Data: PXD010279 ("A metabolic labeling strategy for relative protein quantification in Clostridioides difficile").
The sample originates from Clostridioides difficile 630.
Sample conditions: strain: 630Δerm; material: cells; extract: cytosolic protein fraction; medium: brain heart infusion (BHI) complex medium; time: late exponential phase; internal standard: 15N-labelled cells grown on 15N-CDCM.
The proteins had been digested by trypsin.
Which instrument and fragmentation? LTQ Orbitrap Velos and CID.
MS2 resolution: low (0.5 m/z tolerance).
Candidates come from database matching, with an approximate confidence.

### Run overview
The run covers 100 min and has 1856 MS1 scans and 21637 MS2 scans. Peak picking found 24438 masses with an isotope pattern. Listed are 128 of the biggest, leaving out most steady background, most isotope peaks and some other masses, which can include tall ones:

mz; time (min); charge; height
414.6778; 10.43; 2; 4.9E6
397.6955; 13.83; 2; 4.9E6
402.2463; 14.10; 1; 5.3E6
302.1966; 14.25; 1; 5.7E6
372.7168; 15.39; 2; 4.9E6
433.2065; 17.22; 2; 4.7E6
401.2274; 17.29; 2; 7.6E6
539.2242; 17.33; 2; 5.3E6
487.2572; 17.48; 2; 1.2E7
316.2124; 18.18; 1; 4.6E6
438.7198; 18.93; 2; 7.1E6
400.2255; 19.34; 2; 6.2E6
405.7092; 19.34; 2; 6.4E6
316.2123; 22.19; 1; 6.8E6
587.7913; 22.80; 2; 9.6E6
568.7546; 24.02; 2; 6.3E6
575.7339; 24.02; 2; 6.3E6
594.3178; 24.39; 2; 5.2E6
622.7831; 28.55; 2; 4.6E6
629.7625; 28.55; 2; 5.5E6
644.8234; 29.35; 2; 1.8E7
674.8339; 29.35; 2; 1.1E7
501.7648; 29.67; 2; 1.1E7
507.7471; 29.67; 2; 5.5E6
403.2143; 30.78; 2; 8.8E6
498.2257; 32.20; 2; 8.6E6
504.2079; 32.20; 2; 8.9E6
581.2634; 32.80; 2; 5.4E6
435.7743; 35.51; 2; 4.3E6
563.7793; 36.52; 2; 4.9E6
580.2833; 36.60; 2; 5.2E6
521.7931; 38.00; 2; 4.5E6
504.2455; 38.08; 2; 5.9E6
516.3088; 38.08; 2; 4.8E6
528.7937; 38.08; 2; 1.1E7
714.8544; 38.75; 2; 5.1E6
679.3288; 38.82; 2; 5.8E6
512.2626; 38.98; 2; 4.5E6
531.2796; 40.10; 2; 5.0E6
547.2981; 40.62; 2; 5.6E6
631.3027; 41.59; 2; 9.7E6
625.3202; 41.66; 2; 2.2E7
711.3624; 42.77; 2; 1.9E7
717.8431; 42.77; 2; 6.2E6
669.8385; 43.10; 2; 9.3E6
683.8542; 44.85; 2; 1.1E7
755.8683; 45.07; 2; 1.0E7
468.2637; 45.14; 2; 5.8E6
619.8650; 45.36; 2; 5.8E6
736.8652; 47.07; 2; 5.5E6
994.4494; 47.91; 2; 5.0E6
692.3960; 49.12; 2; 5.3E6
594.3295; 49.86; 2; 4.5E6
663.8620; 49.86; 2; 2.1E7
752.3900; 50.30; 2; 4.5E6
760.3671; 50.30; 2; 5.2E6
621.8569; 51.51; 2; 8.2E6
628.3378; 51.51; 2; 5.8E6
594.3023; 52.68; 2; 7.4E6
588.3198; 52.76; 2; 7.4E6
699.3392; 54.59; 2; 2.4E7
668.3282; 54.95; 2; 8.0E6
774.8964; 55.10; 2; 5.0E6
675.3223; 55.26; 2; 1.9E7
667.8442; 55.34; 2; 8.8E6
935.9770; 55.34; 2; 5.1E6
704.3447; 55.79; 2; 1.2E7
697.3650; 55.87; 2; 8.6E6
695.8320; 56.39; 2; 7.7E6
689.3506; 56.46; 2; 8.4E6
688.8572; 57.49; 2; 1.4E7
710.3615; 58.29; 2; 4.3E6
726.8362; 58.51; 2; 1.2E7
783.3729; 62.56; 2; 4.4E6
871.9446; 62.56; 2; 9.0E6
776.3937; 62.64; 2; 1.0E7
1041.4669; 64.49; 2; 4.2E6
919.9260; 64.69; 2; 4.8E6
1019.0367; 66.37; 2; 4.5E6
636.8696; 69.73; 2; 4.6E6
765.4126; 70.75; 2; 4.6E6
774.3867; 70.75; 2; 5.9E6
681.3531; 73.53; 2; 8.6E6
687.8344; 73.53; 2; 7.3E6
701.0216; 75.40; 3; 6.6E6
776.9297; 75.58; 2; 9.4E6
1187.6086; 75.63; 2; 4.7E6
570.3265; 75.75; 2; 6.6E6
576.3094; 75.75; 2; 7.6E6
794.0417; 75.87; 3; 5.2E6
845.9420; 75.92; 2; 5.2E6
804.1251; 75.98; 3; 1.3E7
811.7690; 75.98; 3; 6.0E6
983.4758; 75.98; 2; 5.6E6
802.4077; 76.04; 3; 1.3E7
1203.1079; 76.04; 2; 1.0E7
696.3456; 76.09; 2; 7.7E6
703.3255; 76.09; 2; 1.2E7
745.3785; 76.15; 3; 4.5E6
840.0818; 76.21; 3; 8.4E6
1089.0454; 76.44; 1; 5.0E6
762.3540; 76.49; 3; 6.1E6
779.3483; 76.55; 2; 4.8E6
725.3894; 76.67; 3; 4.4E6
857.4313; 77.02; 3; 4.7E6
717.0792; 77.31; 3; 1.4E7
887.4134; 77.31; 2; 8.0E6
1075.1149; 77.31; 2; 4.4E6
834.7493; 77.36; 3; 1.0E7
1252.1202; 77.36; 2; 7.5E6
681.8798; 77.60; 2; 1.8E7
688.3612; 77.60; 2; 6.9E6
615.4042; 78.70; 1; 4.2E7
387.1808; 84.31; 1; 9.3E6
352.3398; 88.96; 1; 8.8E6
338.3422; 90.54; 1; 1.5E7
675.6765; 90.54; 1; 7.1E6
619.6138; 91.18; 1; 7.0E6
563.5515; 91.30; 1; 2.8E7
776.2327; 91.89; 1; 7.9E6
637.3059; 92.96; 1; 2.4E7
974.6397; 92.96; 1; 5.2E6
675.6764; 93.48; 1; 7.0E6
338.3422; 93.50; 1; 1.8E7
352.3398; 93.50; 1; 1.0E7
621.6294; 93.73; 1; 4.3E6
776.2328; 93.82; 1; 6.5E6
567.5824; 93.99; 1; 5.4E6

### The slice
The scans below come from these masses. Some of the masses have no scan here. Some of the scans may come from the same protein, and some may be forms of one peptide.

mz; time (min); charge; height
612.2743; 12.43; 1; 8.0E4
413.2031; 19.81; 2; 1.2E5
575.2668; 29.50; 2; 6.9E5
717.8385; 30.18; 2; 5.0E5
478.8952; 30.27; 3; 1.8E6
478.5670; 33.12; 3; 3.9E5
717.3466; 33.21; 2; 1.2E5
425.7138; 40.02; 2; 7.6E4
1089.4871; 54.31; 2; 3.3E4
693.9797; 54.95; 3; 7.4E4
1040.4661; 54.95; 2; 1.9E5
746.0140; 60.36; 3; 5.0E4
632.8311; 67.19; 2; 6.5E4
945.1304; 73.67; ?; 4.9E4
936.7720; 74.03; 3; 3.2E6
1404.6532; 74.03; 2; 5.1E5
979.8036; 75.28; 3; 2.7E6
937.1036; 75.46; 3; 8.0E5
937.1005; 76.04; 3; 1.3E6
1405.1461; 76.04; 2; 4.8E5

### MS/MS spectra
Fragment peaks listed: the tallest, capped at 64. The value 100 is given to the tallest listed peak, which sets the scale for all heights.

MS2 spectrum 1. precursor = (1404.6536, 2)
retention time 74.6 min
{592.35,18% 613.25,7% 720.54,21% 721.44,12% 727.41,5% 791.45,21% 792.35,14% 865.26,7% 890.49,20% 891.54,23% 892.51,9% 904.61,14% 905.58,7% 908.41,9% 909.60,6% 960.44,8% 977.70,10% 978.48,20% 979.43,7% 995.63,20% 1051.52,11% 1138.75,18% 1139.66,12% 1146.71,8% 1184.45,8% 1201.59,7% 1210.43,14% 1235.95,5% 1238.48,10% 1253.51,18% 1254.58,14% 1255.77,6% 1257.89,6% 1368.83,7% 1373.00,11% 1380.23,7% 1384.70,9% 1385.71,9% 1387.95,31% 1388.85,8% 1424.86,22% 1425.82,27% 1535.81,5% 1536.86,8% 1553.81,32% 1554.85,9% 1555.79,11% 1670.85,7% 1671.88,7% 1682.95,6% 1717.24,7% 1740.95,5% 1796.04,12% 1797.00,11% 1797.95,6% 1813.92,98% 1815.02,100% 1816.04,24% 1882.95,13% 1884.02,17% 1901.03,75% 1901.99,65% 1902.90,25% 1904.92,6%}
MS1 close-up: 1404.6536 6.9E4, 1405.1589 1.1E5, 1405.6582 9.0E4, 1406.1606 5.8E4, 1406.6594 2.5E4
Suggested sequence: EFIQLNYSPYEGNDSFLAGATENTK - confident, 99%
Protein: Formate acetyltransferase (plfB, Q189V5)
Annotation: 592.35 = y5; 720.54 = y7; 721.44 = y7 isotope; 727.41 = b6-H2O; 791.45 = y8; 890.49 = b7-H2O; 891.54 = b7-NH3; 892.51 = b7-NH3 isotope; 904.61 = y9; 905.58 = y9 isotope; 908.41 = b7; 909.60 = b7 isotope; 977.70 = b8-H2O; 978.48 = b8-NH3; 979.43 = b8-NH3 isotope; 995.63 = b8; 1051.52 = y10; 1138.75 = y11; 1139.66 = y11 isotope; 1210.43 = y22(2+); 1253.51 = y12; 1254.58 = y12 isotope; 1257.89 = y23-H2O(2+); 1384.70 = b11; 1385.71 = b11 isotope; 1424.86 = y14; 1535.81 = y15-H2O; 1536.86 = y15-NH3; 1553.81 = y15; 1554.85 = y15 isotope; 1555.79 = b13; 1670.85 = b14; 1671.88 = b14 isotope; 1740.95 = b15-NH3; 1796.04 = y17-H2O; 1797.00 = y17-H2O isotope; 1813.92 = y17; 1815.02 = y17 isotope; 1882.95 = y18-H2O; 1884.02 = y18-NH3; 1901.03 = y18; 1901.99 = y18 isotope; 1904.92 = b16

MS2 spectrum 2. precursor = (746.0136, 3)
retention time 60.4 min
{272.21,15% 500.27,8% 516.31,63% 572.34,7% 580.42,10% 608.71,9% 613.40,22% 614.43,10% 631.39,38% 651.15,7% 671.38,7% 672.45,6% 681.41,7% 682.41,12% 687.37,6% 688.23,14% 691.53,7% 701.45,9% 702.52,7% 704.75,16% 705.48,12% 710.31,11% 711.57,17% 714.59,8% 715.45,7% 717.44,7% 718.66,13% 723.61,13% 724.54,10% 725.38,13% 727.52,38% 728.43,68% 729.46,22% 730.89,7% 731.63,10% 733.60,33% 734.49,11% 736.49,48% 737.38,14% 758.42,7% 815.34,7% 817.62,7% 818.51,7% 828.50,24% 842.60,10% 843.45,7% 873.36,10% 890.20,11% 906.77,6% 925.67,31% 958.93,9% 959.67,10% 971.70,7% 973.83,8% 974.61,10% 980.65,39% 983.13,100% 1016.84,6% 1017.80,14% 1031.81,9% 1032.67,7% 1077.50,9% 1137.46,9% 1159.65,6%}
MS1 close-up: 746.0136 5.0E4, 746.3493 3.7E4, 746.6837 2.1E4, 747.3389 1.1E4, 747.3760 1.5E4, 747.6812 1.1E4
Suggested sequence: RAAEETGLPYAGFDGDQADPR - confident, 99%
Protein: (R)-2-hydroxyisocaproyl-CoA dehydratase alpha subunit (hadB, Q5U924)
Annotation: 272.21 = y2; 580.42 = b11(2+); 608.71 = b12(2+); 682.41 = b13(2+); 687.37 = a7; 701.45 = y6; 704.75 = y13(2+); 730.89 = b14-H2O(2+); 758.42 = y7; 828.50 = b8; 873.36 = y8; 890.20 = b17(2+); 925.67 = b18(2+) or b9; 983.13 = b19(2+); 1031.81 = b20(2+) or y20-H2O(2+); 1077.50 = y10; 1159.65 = b11

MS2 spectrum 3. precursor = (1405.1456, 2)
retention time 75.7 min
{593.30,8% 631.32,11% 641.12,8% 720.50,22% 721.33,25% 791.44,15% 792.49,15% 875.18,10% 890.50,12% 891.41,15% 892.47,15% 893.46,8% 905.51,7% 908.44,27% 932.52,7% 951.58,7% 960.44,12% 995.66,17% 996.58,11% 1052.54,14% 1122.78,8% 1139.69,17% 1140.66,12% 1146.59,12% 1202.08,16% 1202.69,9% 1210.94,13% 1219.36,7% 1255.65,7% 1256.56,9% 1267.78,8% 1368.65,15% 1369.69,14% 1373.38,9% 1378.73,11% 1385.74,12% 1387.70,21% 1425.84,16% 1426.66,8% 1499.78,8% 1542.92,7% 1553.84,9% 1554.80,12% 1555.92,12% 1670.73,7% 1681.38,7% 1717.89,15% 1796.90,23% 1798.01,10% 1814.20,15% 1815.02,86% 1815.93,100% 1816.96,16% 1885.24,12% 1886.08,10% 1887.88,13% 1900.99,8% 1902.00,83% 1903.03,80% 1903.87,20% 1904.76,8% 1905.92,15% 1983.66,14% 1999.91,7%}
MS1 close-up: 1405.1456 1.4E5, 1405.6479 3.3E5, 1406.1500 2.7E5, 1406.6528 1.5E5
Relative to scan 1, the neutral mass is about 0.98 Da heavier. Shared peaks include scan 1's b7, b8 and b14.
Suggested sequence: EFIQLNYSPYEGNDSFLAGATEN[Deamidated]TK - fairly confident, 90%
Protein: Formate acetyltransferase (plfB, Q189V5)
Annotation: 593.30 = y5; 631.32 = b5; 721.33 = y7; 890.50 = b7-H2O; 891.41 = b7-NH3; 905.51 = y9; 908.44 = b7; 951.58 = y18(2+); 995.66 = b8; 996.58 = b8 isotope; 1052.54 = y10; 1122.78 = y11-NH3; 1139.69 = y11; 1140.66 = y11 isotope; 1146.59 = y21(2+); 1210.94 = y22(2+); 1255.65 = b10; 1368.65 = y13; 1369.69 = y13 isotope; 1425.84 = y14; 1426.66 = y14 isotope; 1554.80 = y15; 1670.73 = b14; 1717.89 = y16; 1796.90 = y17-H2O; 1798.01 = y17-H2O isotope; 1815.02 = y17; 1815.93 = y17 isotope; 1887.88 = b16-NH3; 1902.00 = y18; 1903.03 = y18 isotope; 1999.91 = b17-H2O

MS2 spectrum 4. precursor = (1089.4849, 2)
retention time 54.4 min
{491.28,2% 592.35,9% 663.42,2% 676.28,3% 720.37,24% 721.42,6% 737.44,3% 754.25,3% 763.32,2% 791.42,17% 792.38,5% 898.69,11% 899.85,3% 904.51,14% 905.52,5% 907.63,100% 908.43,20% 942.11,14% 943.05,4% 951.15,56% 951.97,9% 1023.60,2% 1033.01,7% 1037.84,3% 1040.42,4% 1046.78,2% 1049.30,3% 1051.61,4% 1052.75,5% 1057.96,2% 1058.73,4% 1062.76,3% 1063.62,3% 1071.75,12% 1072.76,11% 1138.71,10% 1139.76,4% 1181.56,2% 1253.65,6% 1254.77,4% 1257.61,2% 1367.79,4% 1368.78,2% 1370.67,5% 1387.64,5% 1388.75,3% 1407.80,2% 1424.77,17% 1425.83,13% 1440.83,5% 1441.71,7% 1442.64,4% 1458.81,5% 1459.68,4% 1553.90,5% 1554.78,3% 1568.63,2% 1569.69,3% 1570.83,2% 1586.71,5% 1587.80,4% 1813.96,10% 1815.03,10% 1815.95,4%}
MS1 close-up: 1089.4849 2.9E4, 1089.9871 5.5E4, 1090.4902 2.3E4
Compared with scan 1, the neutral mass is about 630.34 Da lighter. Shared peaks include that scan's y8, y9, y10, y11, y12, y14, y15 and y17. Shifted by that mass: scan 1's b11 to 754.25 (b6 here), b14 to 1040.42 (b9 here).
Suggested sequence: NYSPYEGNDSFLAGATENTK - confident, 99%
Protein: Formate acetyltransferase (plfB, Q189V5)
Annotation: 491.28 = y4; 592.35 = y5; 663.42 = y6; 720.37 = y7; 721.42 = y7 isotope; 737.44 = b6-NH3; 754.25 = b6; 791.42 = y8; 792.38 = y8 isotope; 898.69 = y17-H2O(2+); 904.51 = y9; 905.52 = y9 isotope; 907.63 = y17(2+); 942.11 = y18-H2O(2+); 951.15 = y18(2+); 1040.42 = b9; 1051.61 = y10; 1138.71 = y11; 1139.76 = y11 isotope; 1253.65 = y12; 1254.77 = y12 isotope; 1257.61 = b11-NH3; 1367.79 = y13; 1368.78 = y13 isotope; 1370.67 = b12-NH3; 1387.64 = b12; 1388.75 = b12 isotope; 1424.77 = y14; 1425.83 = y14 isotope; 1441.71 = b13-NH3; 1442.64 = b13-NH3 isotope; 1458.81 = b13; 1459.68 = b13 isotope; 1553.90 = y15; 1554.78 = y15 isotope; 1568.63 = b15-H2O; 1569.69 = b15-NH3; 1570.83 = b15-NH3 isotope; 1586.71 = b15; 1587.80 = b15 isotope; 1813.96 = y17; 1815.03 = y17 isotope

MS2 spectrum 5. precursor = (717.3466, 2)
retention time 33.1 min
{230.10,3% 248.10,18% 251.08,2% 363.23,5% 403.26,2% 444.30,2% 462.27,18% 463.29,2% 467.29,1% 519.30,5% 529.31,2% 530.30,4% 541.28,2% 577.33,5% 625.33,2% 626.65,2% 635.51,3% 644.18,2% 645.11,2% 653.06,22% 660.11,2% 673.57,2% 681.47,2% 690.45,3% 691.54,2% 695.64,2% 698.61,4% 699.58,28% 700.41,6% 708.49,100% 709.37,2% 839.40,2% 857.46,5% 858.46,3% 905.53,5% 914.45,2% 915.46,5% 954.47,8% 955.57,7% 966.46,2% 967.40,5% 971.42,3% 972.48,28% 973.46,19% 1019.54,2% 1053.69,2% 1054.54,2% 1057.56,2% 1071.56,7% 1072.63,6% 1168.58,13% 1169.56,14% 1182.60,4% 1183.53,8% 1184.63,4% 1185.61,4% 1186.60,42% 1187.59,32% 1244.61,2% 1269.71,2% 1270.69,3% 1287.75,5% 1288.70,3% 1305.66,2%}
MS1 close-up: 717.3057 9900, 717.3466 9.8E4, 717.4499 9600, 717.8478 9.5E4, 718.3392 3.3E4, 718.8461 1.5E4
Suggested sequence: ERENGGTLDVDTK - confident, 99%
Protein: Formate acetyltransferase (plfB, Q189V5)
Annotation: 230.10 = y2-H2O; 248.10 = y2; 363.23 = y3; 462.27 = y4; 463.29 = y4 isotope; 529.31 = b4; 577.33 = y5; 625.33 = b6-H2O; 653.06 = y12(2+); 690.45 = y6; 691.54 = y6 isotope; 708.49 = prec-H2O(2+); 857.46 = b8; 858.46 = b8 isotope; 905.53 = y9; 954.47 = b9-H2O; 972.48 = b9; 973.46 = b9 isotope; 1053.69 = b10-H2O; 1071.56 = b10; 1168.58 = b11-H2O; 1169.56 = b11-NH3; 1186.60 = b11; 1187.59 = b11 isotope; 1269.71 = b12-H2O; 1270.69 = b12-NH3

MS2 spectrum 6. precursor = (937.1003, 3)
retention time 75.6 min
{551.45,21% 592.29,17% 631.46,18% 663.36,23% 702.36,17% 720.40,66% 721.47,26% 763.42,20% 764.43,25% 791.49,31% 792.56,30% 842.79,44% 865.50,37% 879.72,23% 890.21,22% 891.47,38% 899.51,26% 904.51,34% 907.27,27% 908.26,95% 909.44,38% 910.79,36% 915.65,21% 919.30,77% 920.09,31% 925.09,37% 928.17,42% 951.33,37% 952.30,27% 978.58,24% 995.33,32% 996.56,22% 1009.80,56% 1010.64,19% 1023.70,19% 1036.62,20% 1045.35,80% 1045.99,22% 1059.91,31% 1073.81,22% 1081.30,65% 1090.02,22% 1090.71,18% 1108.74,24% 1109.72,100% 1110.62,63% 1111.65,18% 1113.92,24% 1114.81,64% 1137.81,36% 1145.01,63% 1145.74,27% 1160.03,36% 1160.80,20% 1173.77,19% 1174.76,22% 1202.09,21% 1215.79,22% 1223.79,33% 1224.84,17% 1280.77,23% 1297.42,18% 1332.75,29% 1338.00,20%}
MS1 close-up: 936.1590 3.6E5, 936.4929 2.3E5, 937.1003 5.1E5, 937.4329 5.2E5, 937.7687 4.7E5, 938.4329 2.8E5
Suggested sequence: EFIQLN[Deamidated]YSPYEGNDSFLAGATENTK - tentative, 45% / EFIQLNYSPYEGN[Deamidated]DSFLAGATENTK - doubtful, 30%
Protein: Formate acetyltransferase (plfB, Q189V5), if the peptide is right
Annotation, taking the likeliest candidate: 592.29 = y5; 631.46 = b5; 663.36 = y6; 702.36 = y7-H2O; 720.40 = y7; 721.47 = y7 isotope; 791.49 = y8; 904.51 = y9; 951.33 = y18(2+); 978.58 = b8-H2O; 1009.80 = b17(2+); 1036.62 = b18-H2O(2+); 1045.35 = b18(2+); 1090.02 = y20(2+); 1109.72 = b20(2+); 1160.03 = b21(2+); 1215.79 = b22-H2O(2+)

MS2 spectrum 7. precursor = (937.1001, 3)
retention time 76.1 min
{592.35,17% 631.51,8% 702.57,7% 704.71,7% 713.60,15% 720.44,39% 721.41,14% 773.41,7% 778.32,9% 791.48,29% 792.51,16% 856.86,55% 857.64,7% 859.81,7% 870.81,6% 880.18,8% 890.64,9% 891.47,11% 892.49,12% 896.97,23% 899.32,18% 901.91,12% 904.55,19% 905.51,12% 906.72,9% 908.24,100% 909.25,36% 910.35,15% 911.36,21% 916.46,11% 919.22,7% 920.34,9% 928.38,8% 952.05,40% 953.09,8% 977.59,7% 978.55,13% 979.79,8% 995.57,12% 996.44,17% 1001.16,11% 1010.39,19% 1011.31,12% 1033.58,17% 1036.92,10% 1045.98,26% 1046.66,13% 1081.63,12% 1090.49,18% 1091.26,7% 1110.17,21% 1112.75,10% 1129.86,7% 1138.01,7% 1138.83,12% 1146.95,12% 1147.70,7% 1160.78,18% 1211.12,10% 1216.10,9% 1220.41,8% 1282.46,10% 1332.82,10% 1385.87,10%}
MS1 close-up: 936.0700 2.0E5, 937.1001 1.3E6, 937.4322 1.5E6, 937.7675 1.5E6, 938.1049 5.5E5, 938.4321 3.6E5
Relative to scan 1, the neutral mass is about 0.99 Da heavier. Recurring here: scan 1's b8, y5, y7, y8 and y9.
Suggested sequence: EFIQLNYSPYEGN[Deamidated]DSFLAGATENTK - leaning, 65% / EFIQLN[Deamidated]YSPYEGNDSFLAGATENTK - doubtful, 20%
Protein: Formate acetyltransferase (plfB, Q189V5)
Annotation, taking the likeliest candidate: 592.35 = y5; 631.51 = b5; 713.60 = y14(2+); 720.44 = y7; 773.41 = y8-H2O; 791.48 = y8; 792.51 = y8 isotope; 880.18 = b15(2+); 891.47 = b7-NH3; 904.55 = y9; 905.51 = y9 isotope; 908.24 = y17(2+); 977.59 = b8-H2O; 978.55 = b8-NH3; 995.57 = b8; 1001.16 = b17-H2O(2+)

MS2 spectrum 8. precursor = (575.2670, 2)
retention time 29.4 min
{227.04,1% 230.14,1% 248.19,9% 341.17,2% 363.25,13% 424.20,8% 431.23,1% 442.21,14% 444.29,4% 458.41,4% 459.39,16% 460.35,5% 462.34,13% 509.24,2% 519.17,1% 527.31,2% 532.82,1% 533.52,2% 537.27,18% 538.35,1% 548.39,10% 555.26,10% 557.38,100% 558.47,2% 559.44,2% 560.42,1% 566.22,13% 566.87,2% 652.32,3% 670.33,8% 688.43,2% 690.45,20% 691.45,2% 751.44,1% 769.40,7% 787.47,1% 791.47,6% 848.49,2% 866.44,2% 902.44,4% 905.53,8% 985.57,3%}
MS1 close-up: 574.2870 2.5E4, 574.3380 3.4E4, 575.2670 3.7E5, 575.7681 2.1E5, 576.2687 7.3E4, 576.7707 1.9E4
Compared with scan 5, this peptide measures about 284.16 Da lighter. Shared peaks include scan 5's y2, y3, y4, y6 and y9. Shifted by that mass: that scan's b11 to 902.44 (b9 here).
Suggested sequence: EN[Deamidated]GGTLDVDTK - confident, 98%
Protein: Formate acetyltransferase (plfB, Q189V5)
Annotation: 248.19 = y2; 341.17 = b4-H2O; 363.25 = y3; 442.21 = b5-H2O; 462.34 = y4; 555.26 = b6-H2O; 566.22 = prec-H2O(2+); 670.33 = b7-H2O; 690.45 = y6; 691.45 = y6 isotope; 769.40 = b8-H2O; 791.47 = y7; 848.49 = y8; 902.44 = b9; 905.53 = y9; 985.57 = b10-H2O

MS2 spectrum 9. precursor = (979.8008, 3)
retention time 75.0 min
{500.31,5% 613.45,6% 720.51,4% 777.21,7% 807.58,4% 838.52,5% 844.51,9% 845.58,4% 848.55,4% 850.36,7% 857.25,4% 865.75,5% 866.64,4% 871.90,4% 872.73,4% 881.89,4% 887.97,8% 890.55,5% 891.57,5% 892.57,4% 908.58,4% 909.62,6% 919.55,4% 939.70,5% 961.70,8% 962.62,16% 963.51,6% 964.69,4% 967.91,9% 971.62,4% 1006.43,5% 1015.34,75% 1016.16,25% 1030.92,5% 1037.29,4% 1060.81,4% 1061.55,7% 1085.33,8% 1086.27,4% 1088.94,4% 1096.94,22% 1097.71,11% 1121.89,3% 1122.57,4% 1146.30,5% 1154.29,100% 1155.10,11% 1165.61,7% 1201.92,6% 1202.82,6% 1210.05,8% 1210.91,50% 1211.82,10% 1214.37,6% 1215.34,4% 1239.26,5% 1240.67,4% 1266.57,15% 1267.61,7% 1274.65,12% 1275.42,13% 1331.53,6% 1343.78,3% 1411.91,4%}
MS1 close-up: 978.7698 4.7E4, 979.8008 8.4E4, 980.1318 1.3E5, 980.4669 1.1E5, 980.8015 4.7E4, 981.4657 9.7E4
Compared with scan 3, this peptide measures about 128.10 Da heavier. The peaks in common include that scan's b7. Shifted by that mass, divided by the ion's charge: that scan's y18(2+) to 1015.34 (y19(2+) here), y21(2+) to 1210.91 (y22(2+) here), y22(2+) to 1274.65 (y23(2+) here).
Suggested sequence: EFIQLNYSPYEGN[Deamidated]DSFLAGATENTKK - leaning, 65% / EFIQLN[Deamidated]YSPYEGNDSFLAGATENTKK - doubtful, 10%
Protein: Formate acetyltransferase (plfB, Q189V5), if the peptide is right
Annotation, taking the likeliest candidate: 720.51 = y6; 844.51 = y23-H2O(3+) or y23-NH3(3+); 848.55 = y8; 908.58 = b7; 919.55 = y9; 1015.34 = y19(2+); 1096.94 = y20(2+); 1154.29 = y21(2+); 1210.91 = y22(2+); 1266.57 = y12; 1267.61 = y12 isotope; 1274.65 = y23(2+)

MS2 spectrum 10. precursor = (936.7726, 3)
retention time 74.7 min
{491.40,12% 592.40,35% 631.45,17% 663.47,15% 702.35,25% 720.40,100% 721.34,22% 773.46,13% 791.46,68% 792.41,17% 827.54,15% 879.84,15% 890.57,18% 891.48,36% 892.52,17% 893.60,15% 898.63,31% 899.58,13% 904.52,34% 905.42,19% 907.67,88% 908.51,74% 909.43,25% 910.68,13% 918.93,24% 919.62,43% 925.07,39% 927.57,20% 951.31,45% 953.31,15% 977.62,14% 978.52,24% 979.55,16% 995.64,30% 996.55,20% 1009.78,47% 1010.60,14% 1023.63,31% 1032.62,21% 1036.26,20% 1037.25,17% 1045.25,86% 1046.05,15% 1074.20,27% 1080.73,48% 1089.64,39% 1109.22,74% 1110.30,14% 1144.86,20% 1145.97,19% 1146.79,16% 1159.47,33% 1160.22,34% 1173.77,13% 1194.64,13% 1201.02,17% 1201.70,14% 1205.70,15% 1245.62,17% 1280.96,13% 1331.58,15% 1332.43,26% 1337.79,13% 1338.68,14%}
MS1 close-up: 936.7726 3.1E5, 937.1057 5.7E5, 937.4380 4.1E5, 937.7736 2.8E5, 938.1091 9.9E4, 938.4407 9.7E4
The same neutral mass as scan 1, in a different charge state and at about the same time. The peaks in common include that scan's b8, y5, y7, y8 and y9.
Suggested sequence: EFIQLNYSPYEGNDSFLAGATENTK - fairly confident, 90%
Protein: Formate acetyltransferase (plfB, Q189V5)
Annotation: 491.40 = y4; 592.40 = y5; 631.45 = b5; 663.47 = y6; 702.35 = y7-H2O; 720.40 = y7; 773.46 = y8-H2O; 791.46 = y8; 792.41 = y8 isotope; 890.57 = b7-H2O; 891.48 = b7-NH3; 892.52 = b7-NH3 isotope; 904.52 = y9; 905.42 = y9 isotope; 907.67 = y17(2+); 951.31 = y18(2+); 953.31 = b16(2+); 977.62 = b8-H2O; 978.52 = b8-NH3; 979.55 = b8-NH3 isotope; 995.64 = b8; 996.55 = b8 isotope; 1009.78 = b17(2+); 1032.62 = y19(2+); 1036.26 = b18-H2O(2+); 1045.25 = b18(2+); 1089.64 = y20(2+); 1109.22 = b20(2+); 1159.47 = b21(2+)

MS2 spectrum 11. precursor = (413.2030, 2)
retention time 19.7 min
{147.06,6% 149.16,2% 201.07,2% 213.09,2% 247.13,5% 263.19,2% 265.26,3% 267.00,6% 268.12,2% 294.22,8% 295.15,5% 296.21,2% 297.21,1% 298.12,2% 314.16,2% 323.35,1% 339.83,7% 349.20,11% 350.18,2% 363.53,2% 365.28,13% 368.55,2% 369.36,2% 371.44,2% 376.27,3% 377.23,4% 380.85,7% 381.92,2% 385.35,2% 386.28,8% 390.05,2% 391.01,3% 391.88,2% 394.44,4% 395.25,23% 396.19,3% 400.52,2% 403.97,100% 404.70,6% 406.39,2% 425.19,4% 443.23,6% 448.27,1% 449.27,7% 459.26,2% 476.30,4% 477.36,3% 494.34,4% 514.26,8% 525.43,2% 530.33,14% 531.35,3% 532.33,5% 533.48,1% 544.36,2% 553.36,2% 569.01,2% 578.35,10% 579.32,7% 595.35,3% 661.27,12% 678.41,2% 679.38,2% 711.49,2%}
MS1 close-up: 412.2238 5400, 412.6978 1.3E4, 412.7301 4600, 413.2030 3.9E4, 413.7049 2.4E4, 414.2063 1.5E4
Suggested sequence: ETTEAFK - fairly confident, 85%
Protein: (R)-2-hydroxyisocaproyl-CoA dehydratase alpha subunit (hadB, Q5U924)
Annotation: 147.06 = y1; 294.22 = y2; 365.28 = y3; 403.97 = prec-H2O(2+); 443.23 = b4-H2O; 476.30 = y4-H2O; 494.34 = y4; 514.26 = b5-H2O; 532.33 = b5; 533.48 = b5 isotope; 578.35 = y5-NH3; 595.35 = y5; 661.27 = b6-H2O

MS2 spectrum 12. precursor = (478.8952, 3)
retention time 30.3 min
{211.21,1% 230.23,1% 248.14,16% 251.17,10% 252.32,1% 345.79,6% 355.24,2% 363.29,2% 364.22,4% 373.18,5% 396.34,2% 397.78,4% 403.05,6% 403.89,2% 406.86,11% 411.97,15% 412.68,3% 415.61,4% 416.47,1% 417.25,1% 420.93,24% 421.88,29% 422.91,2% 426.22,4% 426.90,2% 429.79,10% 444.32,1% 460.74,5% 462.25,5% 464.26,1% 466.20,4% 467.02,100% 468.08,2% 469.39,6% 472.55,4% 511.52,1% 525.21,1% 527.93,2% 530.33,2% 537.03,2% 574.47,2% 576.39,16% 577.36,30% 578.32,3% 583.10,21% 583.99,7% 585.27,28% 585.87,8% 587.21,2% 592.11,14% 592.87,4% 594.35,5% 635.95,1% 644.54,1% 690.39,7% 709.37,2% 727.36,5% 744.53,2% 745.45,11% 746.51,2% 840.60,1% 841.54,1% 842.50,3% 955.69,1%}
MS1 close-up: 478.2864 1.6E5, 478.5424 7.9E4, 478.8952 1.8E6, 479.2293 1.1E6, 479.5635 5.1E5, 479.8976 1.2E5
Compared with scan 5, the neutral mass is about 0.99 Da heavier. Recurring here: that scan's y2, y3, y4, y5 and y6.
Suggested sequence: EREN[Deamidated]GGTLDVDTK - fairly confident, 90%
Protein: Formate acetyltransferase (plfB, Q189V5)
Annotation: 248.14 = y2; 345.79 = y6(2+); 363.29 = y3; 364.22 = b7-H2O(2+); 373.18 = b7(2+); 396.34 = y7(2+); 420.93 = b8-H2O(2+); 429.79 = b8(2+); 462.25 = y4; 577.36 = y5; 578.32 = y5 isotope; 585.27 = b11-H2O(2+); 594.35 = b11(2+); 690.39 = y6; 727.36 = b7-H2O; 745.45 = b7; 746.51 = b7 isotope

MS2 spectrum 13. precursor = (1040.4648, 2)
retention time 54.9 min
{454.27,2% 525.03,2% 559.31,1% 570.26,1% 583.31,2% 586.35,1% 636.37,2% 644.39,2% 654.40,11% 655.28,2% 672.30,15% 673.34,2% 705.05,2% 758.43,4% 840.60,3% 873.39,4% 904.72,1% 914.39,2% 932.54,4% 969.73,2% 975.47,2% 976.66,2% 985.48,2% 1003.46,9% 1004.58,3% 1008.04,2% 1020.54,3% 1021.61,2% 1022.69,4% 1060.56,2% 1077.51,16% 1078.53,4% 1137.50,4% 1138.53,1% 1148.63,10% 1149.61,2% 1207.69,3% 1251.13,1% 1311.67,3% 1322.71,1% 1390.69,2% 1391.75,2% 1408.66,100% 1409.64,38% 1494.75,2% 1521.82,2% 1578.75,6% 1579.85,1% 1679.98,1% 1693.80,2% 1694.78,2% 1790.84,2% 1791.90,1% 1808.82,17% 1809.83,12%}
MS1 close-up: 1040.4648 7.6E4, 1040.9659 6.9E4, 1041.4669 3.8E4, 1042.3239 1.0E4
Relative to scan 2, this peptide measures about 156.10 Da lighter. The peaks in common include scan 2's y7, y8, y10 and y13(2+). Shifted by that mass: that scan's b8 to 672.30 (b7 here).
Suggested sequence: AAEETGLPYAGFDGDQADPR - confident, 99%
Protein: (R)-2-hydroxyisocaproyl-CoA dehydratase alpha subunit (hadB, Q5U924)
Annotation: 559.31 = b6; 586.35 = y5; 654.40 = b7-H2O; 655.28 = b7-H2O isotope; 672.30 = b7; 673.34 = b7 isotope; 705.05 = y13(2+); 758.43 = y7; 840.60 = y16(2+); 873.39 = y8; 932.54 = b9; 969.73 = y18(2+); 985.48 = b10-H2O; 1003.46 = b10 or y9-NH3; 1020.54 = y9; 1021.61 = y9 isotope; 1077.51 = y10; 1078.53 = y10 isotope; 1148.63 = y11; 1149.61 = y11 isotope; 1207.69 = b12; 1311.67 = y12; 1390.69 = y13-H2O; 1391.75 = y13-H2O isotope; 1408.66 = y13; 1409.64 = y13 isotope; 1494.75 = b15; 1521.82 = y14; 1578.75 = y15; 1579.85 = y15 isotope; 1693.80 = b17; 1694.78 = b17 isotope; 1808.82 = b18 or y17

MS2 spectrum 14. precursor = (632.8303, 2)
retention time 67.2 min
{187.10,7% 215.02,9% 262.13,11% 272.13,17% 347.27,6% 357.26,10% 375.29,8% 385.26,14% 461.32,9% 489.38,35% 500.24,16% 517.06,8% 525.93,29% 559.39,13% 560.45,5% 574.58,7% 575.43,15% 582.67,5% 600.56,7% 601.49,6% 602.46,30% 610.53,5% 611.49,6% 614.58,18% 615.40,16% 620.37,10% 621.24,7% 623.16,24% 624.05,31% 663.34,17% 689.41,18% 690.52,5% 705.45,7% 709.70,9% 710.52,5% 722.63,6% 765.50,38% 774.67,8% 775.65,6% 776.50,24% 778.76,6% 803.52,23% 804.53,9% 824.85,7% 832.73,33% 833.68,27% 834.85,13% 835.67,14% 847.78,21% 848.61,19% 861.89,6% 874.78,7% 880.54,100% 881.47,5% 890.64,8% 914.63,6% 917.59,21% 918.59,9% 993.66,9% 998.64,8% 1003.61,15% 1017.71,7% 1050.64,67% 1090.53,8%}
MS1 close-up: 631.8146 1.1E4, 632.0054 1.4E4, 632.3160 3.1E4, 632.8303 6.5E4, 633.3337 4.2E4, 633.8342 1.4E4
Suggested sequence: DVGLDYLNLSR - confident, 99%
Protein: UvrABC system protein A (uvrA, Q180Q9)
Annotation: 187.10 = a2; 262.13 = y2; 272.13 = b3; 357.26 = a4 or y3-H2O; 375.29 = y3; 385.26 = b4; 489.38 = y4; 500.24 = b5; 525.93 = y9(2+); 575.43 = y10(2+); 602.46 = y5; 624.05 = prec-H2O(2+); 663.34 = b6; 765.50 = y6; 776.50 = b7; 880.54 = y7; 881.47 = y7 isotope; 890.64 = b8; 993.66 = y8; 1003.61 = b9; 1050.64 = y9; 1090.53 = b10

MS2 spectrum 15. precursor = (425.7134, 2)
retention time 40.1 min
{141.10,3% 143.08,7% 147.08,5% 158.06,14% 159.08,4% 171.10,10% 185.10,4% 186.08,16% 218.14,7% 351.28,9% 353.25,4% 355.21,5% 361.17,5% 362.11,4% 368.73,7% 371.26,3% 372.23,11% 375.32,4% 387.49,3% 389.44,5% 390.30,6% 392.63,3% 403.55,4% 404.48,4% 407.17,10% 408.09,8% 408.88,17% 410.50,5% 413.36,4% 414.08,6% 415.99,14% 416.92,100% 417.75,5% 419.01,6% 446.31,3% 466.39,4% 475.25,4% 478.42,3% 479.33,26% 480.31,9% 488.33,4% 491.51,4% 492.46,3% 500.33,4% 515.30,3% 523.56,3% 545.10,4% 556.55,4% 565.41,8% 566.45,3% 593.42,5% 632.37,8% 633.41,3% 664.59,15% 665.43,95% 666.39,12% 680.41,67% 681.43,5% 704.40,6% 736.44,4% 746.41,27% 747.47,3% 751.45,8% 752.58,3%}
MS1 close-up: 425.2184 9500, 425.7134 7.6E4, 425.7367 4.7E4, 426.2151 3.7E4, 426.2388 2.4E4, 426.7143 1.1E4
Suggested sequence: NAWQGFK - confident, 98%
Protein: Formate acetyltransferase (plfB, Q189V5)
Annotation: 158.06 = a2; 186.08 = b2; 351.28 = y3; 355.21 = b3-NH3; 372.23 = b3; 416.92 = prec-H2O(2+); 479.33 = y4; 480.31 = y4 isotope; 500.33 = b4; 665.43 = y5; 666.39 = y5 isotope; 704.40 = b6; 736.44 = y6

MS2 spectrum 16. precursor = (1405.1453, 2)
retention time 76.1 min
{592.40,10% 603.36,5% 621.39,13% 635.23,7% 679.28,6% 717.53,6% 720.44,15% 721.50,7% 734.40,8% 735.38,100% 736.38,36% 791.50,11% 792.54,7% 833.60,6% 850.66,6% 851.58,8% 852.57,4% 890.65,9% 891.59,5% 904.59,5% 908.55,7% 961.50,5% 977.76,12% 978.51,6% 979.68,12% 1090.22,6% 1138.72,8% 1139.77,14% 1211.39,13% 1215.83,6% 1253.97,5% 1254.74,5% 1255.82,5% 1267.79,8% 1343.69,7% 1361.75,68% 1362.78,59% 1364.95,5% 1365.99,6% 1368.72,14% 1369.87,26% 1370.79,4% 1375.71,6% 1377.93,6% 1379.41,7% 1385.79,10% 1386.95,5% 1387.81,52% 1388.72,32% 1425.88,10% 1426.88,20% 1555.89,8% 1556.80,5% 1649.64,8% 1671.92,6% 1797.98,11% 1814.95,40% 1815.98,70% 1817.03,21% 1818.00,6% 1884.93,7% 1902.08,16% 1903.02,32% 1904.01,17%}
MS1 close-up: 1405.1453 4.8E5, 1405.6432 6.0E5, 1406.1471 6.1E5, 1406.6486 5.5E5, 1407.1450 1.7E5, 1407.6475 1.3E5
The same precursor as scan 3 and at about the same time. A modification may sit on another residue here, which would move the fragments between the two sites. Recurring here: that scan's b7, b10, y13, y14, y17 and y18.
Suggested sequence: EFIQLNYSPYEGN[Deamidated]DSFLAGATENTK - fairly confident, 90%
Protein: Formate acetyltransferase (plfB, Q189V5)
Annotation: 592.40 = y5; 603.36 = a5; 717.53 = a6; 720.44 = y7; 721.50 = y7 isotope; 791.50 = y8; 792.54 = y8 isotope; 890.65 = b7-H2O; 904.59 = y9; 908.55 = b7; 978.51 = b8-NH3; 1090.22 = y20(2+); 1138.72 = y11; 1255.82 = b10; 1368.72 = y13; 1425.88 = y14; 1556.80 = b13; 1671.92 = b14; 1814.95 = y17; 1884.93 = y18-NH3; 1902.08 = y18

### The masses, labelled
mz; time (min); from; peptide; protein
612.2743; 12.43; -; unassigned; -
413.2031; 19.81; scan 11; ETTEAFK; hadB
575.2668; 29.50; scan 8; EN[Deamidated]GGTLDVDTK; plfB
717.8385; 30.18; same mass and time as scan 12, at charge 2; EREN[Deamidated]GGTLDVDTK; plfB
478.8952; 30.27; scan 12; EREN[Deamidated]GGTLDVDTK; plfB
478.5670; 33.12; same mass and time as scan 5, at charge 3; ERENGGTLDVDTK; plfB
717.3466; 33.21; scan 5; ERENGGTLDVDTK; plfB
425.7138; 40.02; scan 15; NAWQGFK; plfB
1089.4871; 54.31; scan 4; NYSPYEGNDSFLAGATENTK; plfB
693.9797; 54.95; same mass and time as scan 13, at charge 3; AAEETGLPYAGFDGDQADPR; hadB
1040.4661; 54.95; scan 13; AAEETGLPYAGFDGDQADPR; hadB
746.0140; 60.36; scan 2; RAAEETGLPYAGFDGDQADPR; hadB
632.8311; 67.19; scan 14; DVGLDYLNLSR; uvrA
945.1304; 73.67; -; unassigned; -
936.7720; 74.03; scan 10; EFIQLNYSPYEGNDSFLAGATENTK; plfB
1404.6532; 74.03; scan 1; EFIQLNYSPYEGNDSFLAGATENTK; plfB
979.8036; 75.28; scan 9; EFIQLNYSPYEGN[Deamidated]DSFLAGATENTKK (uncertain); plfB, if the peptide is right
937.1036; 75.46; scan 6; EFIQLN[Deamidated]YSPYEGNDSFLAGATENTK (only a guess); plfB, if the peptide is right
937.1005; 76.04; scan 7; EFIQLNYSPYEGN[Deamidated]DSFLAGATENTK (site uncertain); plfB
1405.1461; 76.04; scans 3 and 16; EFIQLNYSPYEGNDSFLAGATEN[Deamidated]TK; plfB

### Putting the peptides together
- Scans 1, 3, 4, 5, 7, 8, 10, 12, 15 and 16: 5 peptides of Formate acetyltransferase (plfB, Q189V5). These scans cover residues 2-8, 20-44 and 57-69 of its 743 residues. Scans 6 and 9 may belong here too.
- Scans 2, 11 and 13: 3 peptides of (R)-2-hydroxyisocaproyl-CoA dehydratase alpha subunit (hadB, Q5U924). These scans cover residues 229-235 and 359-379 of its 408 residues.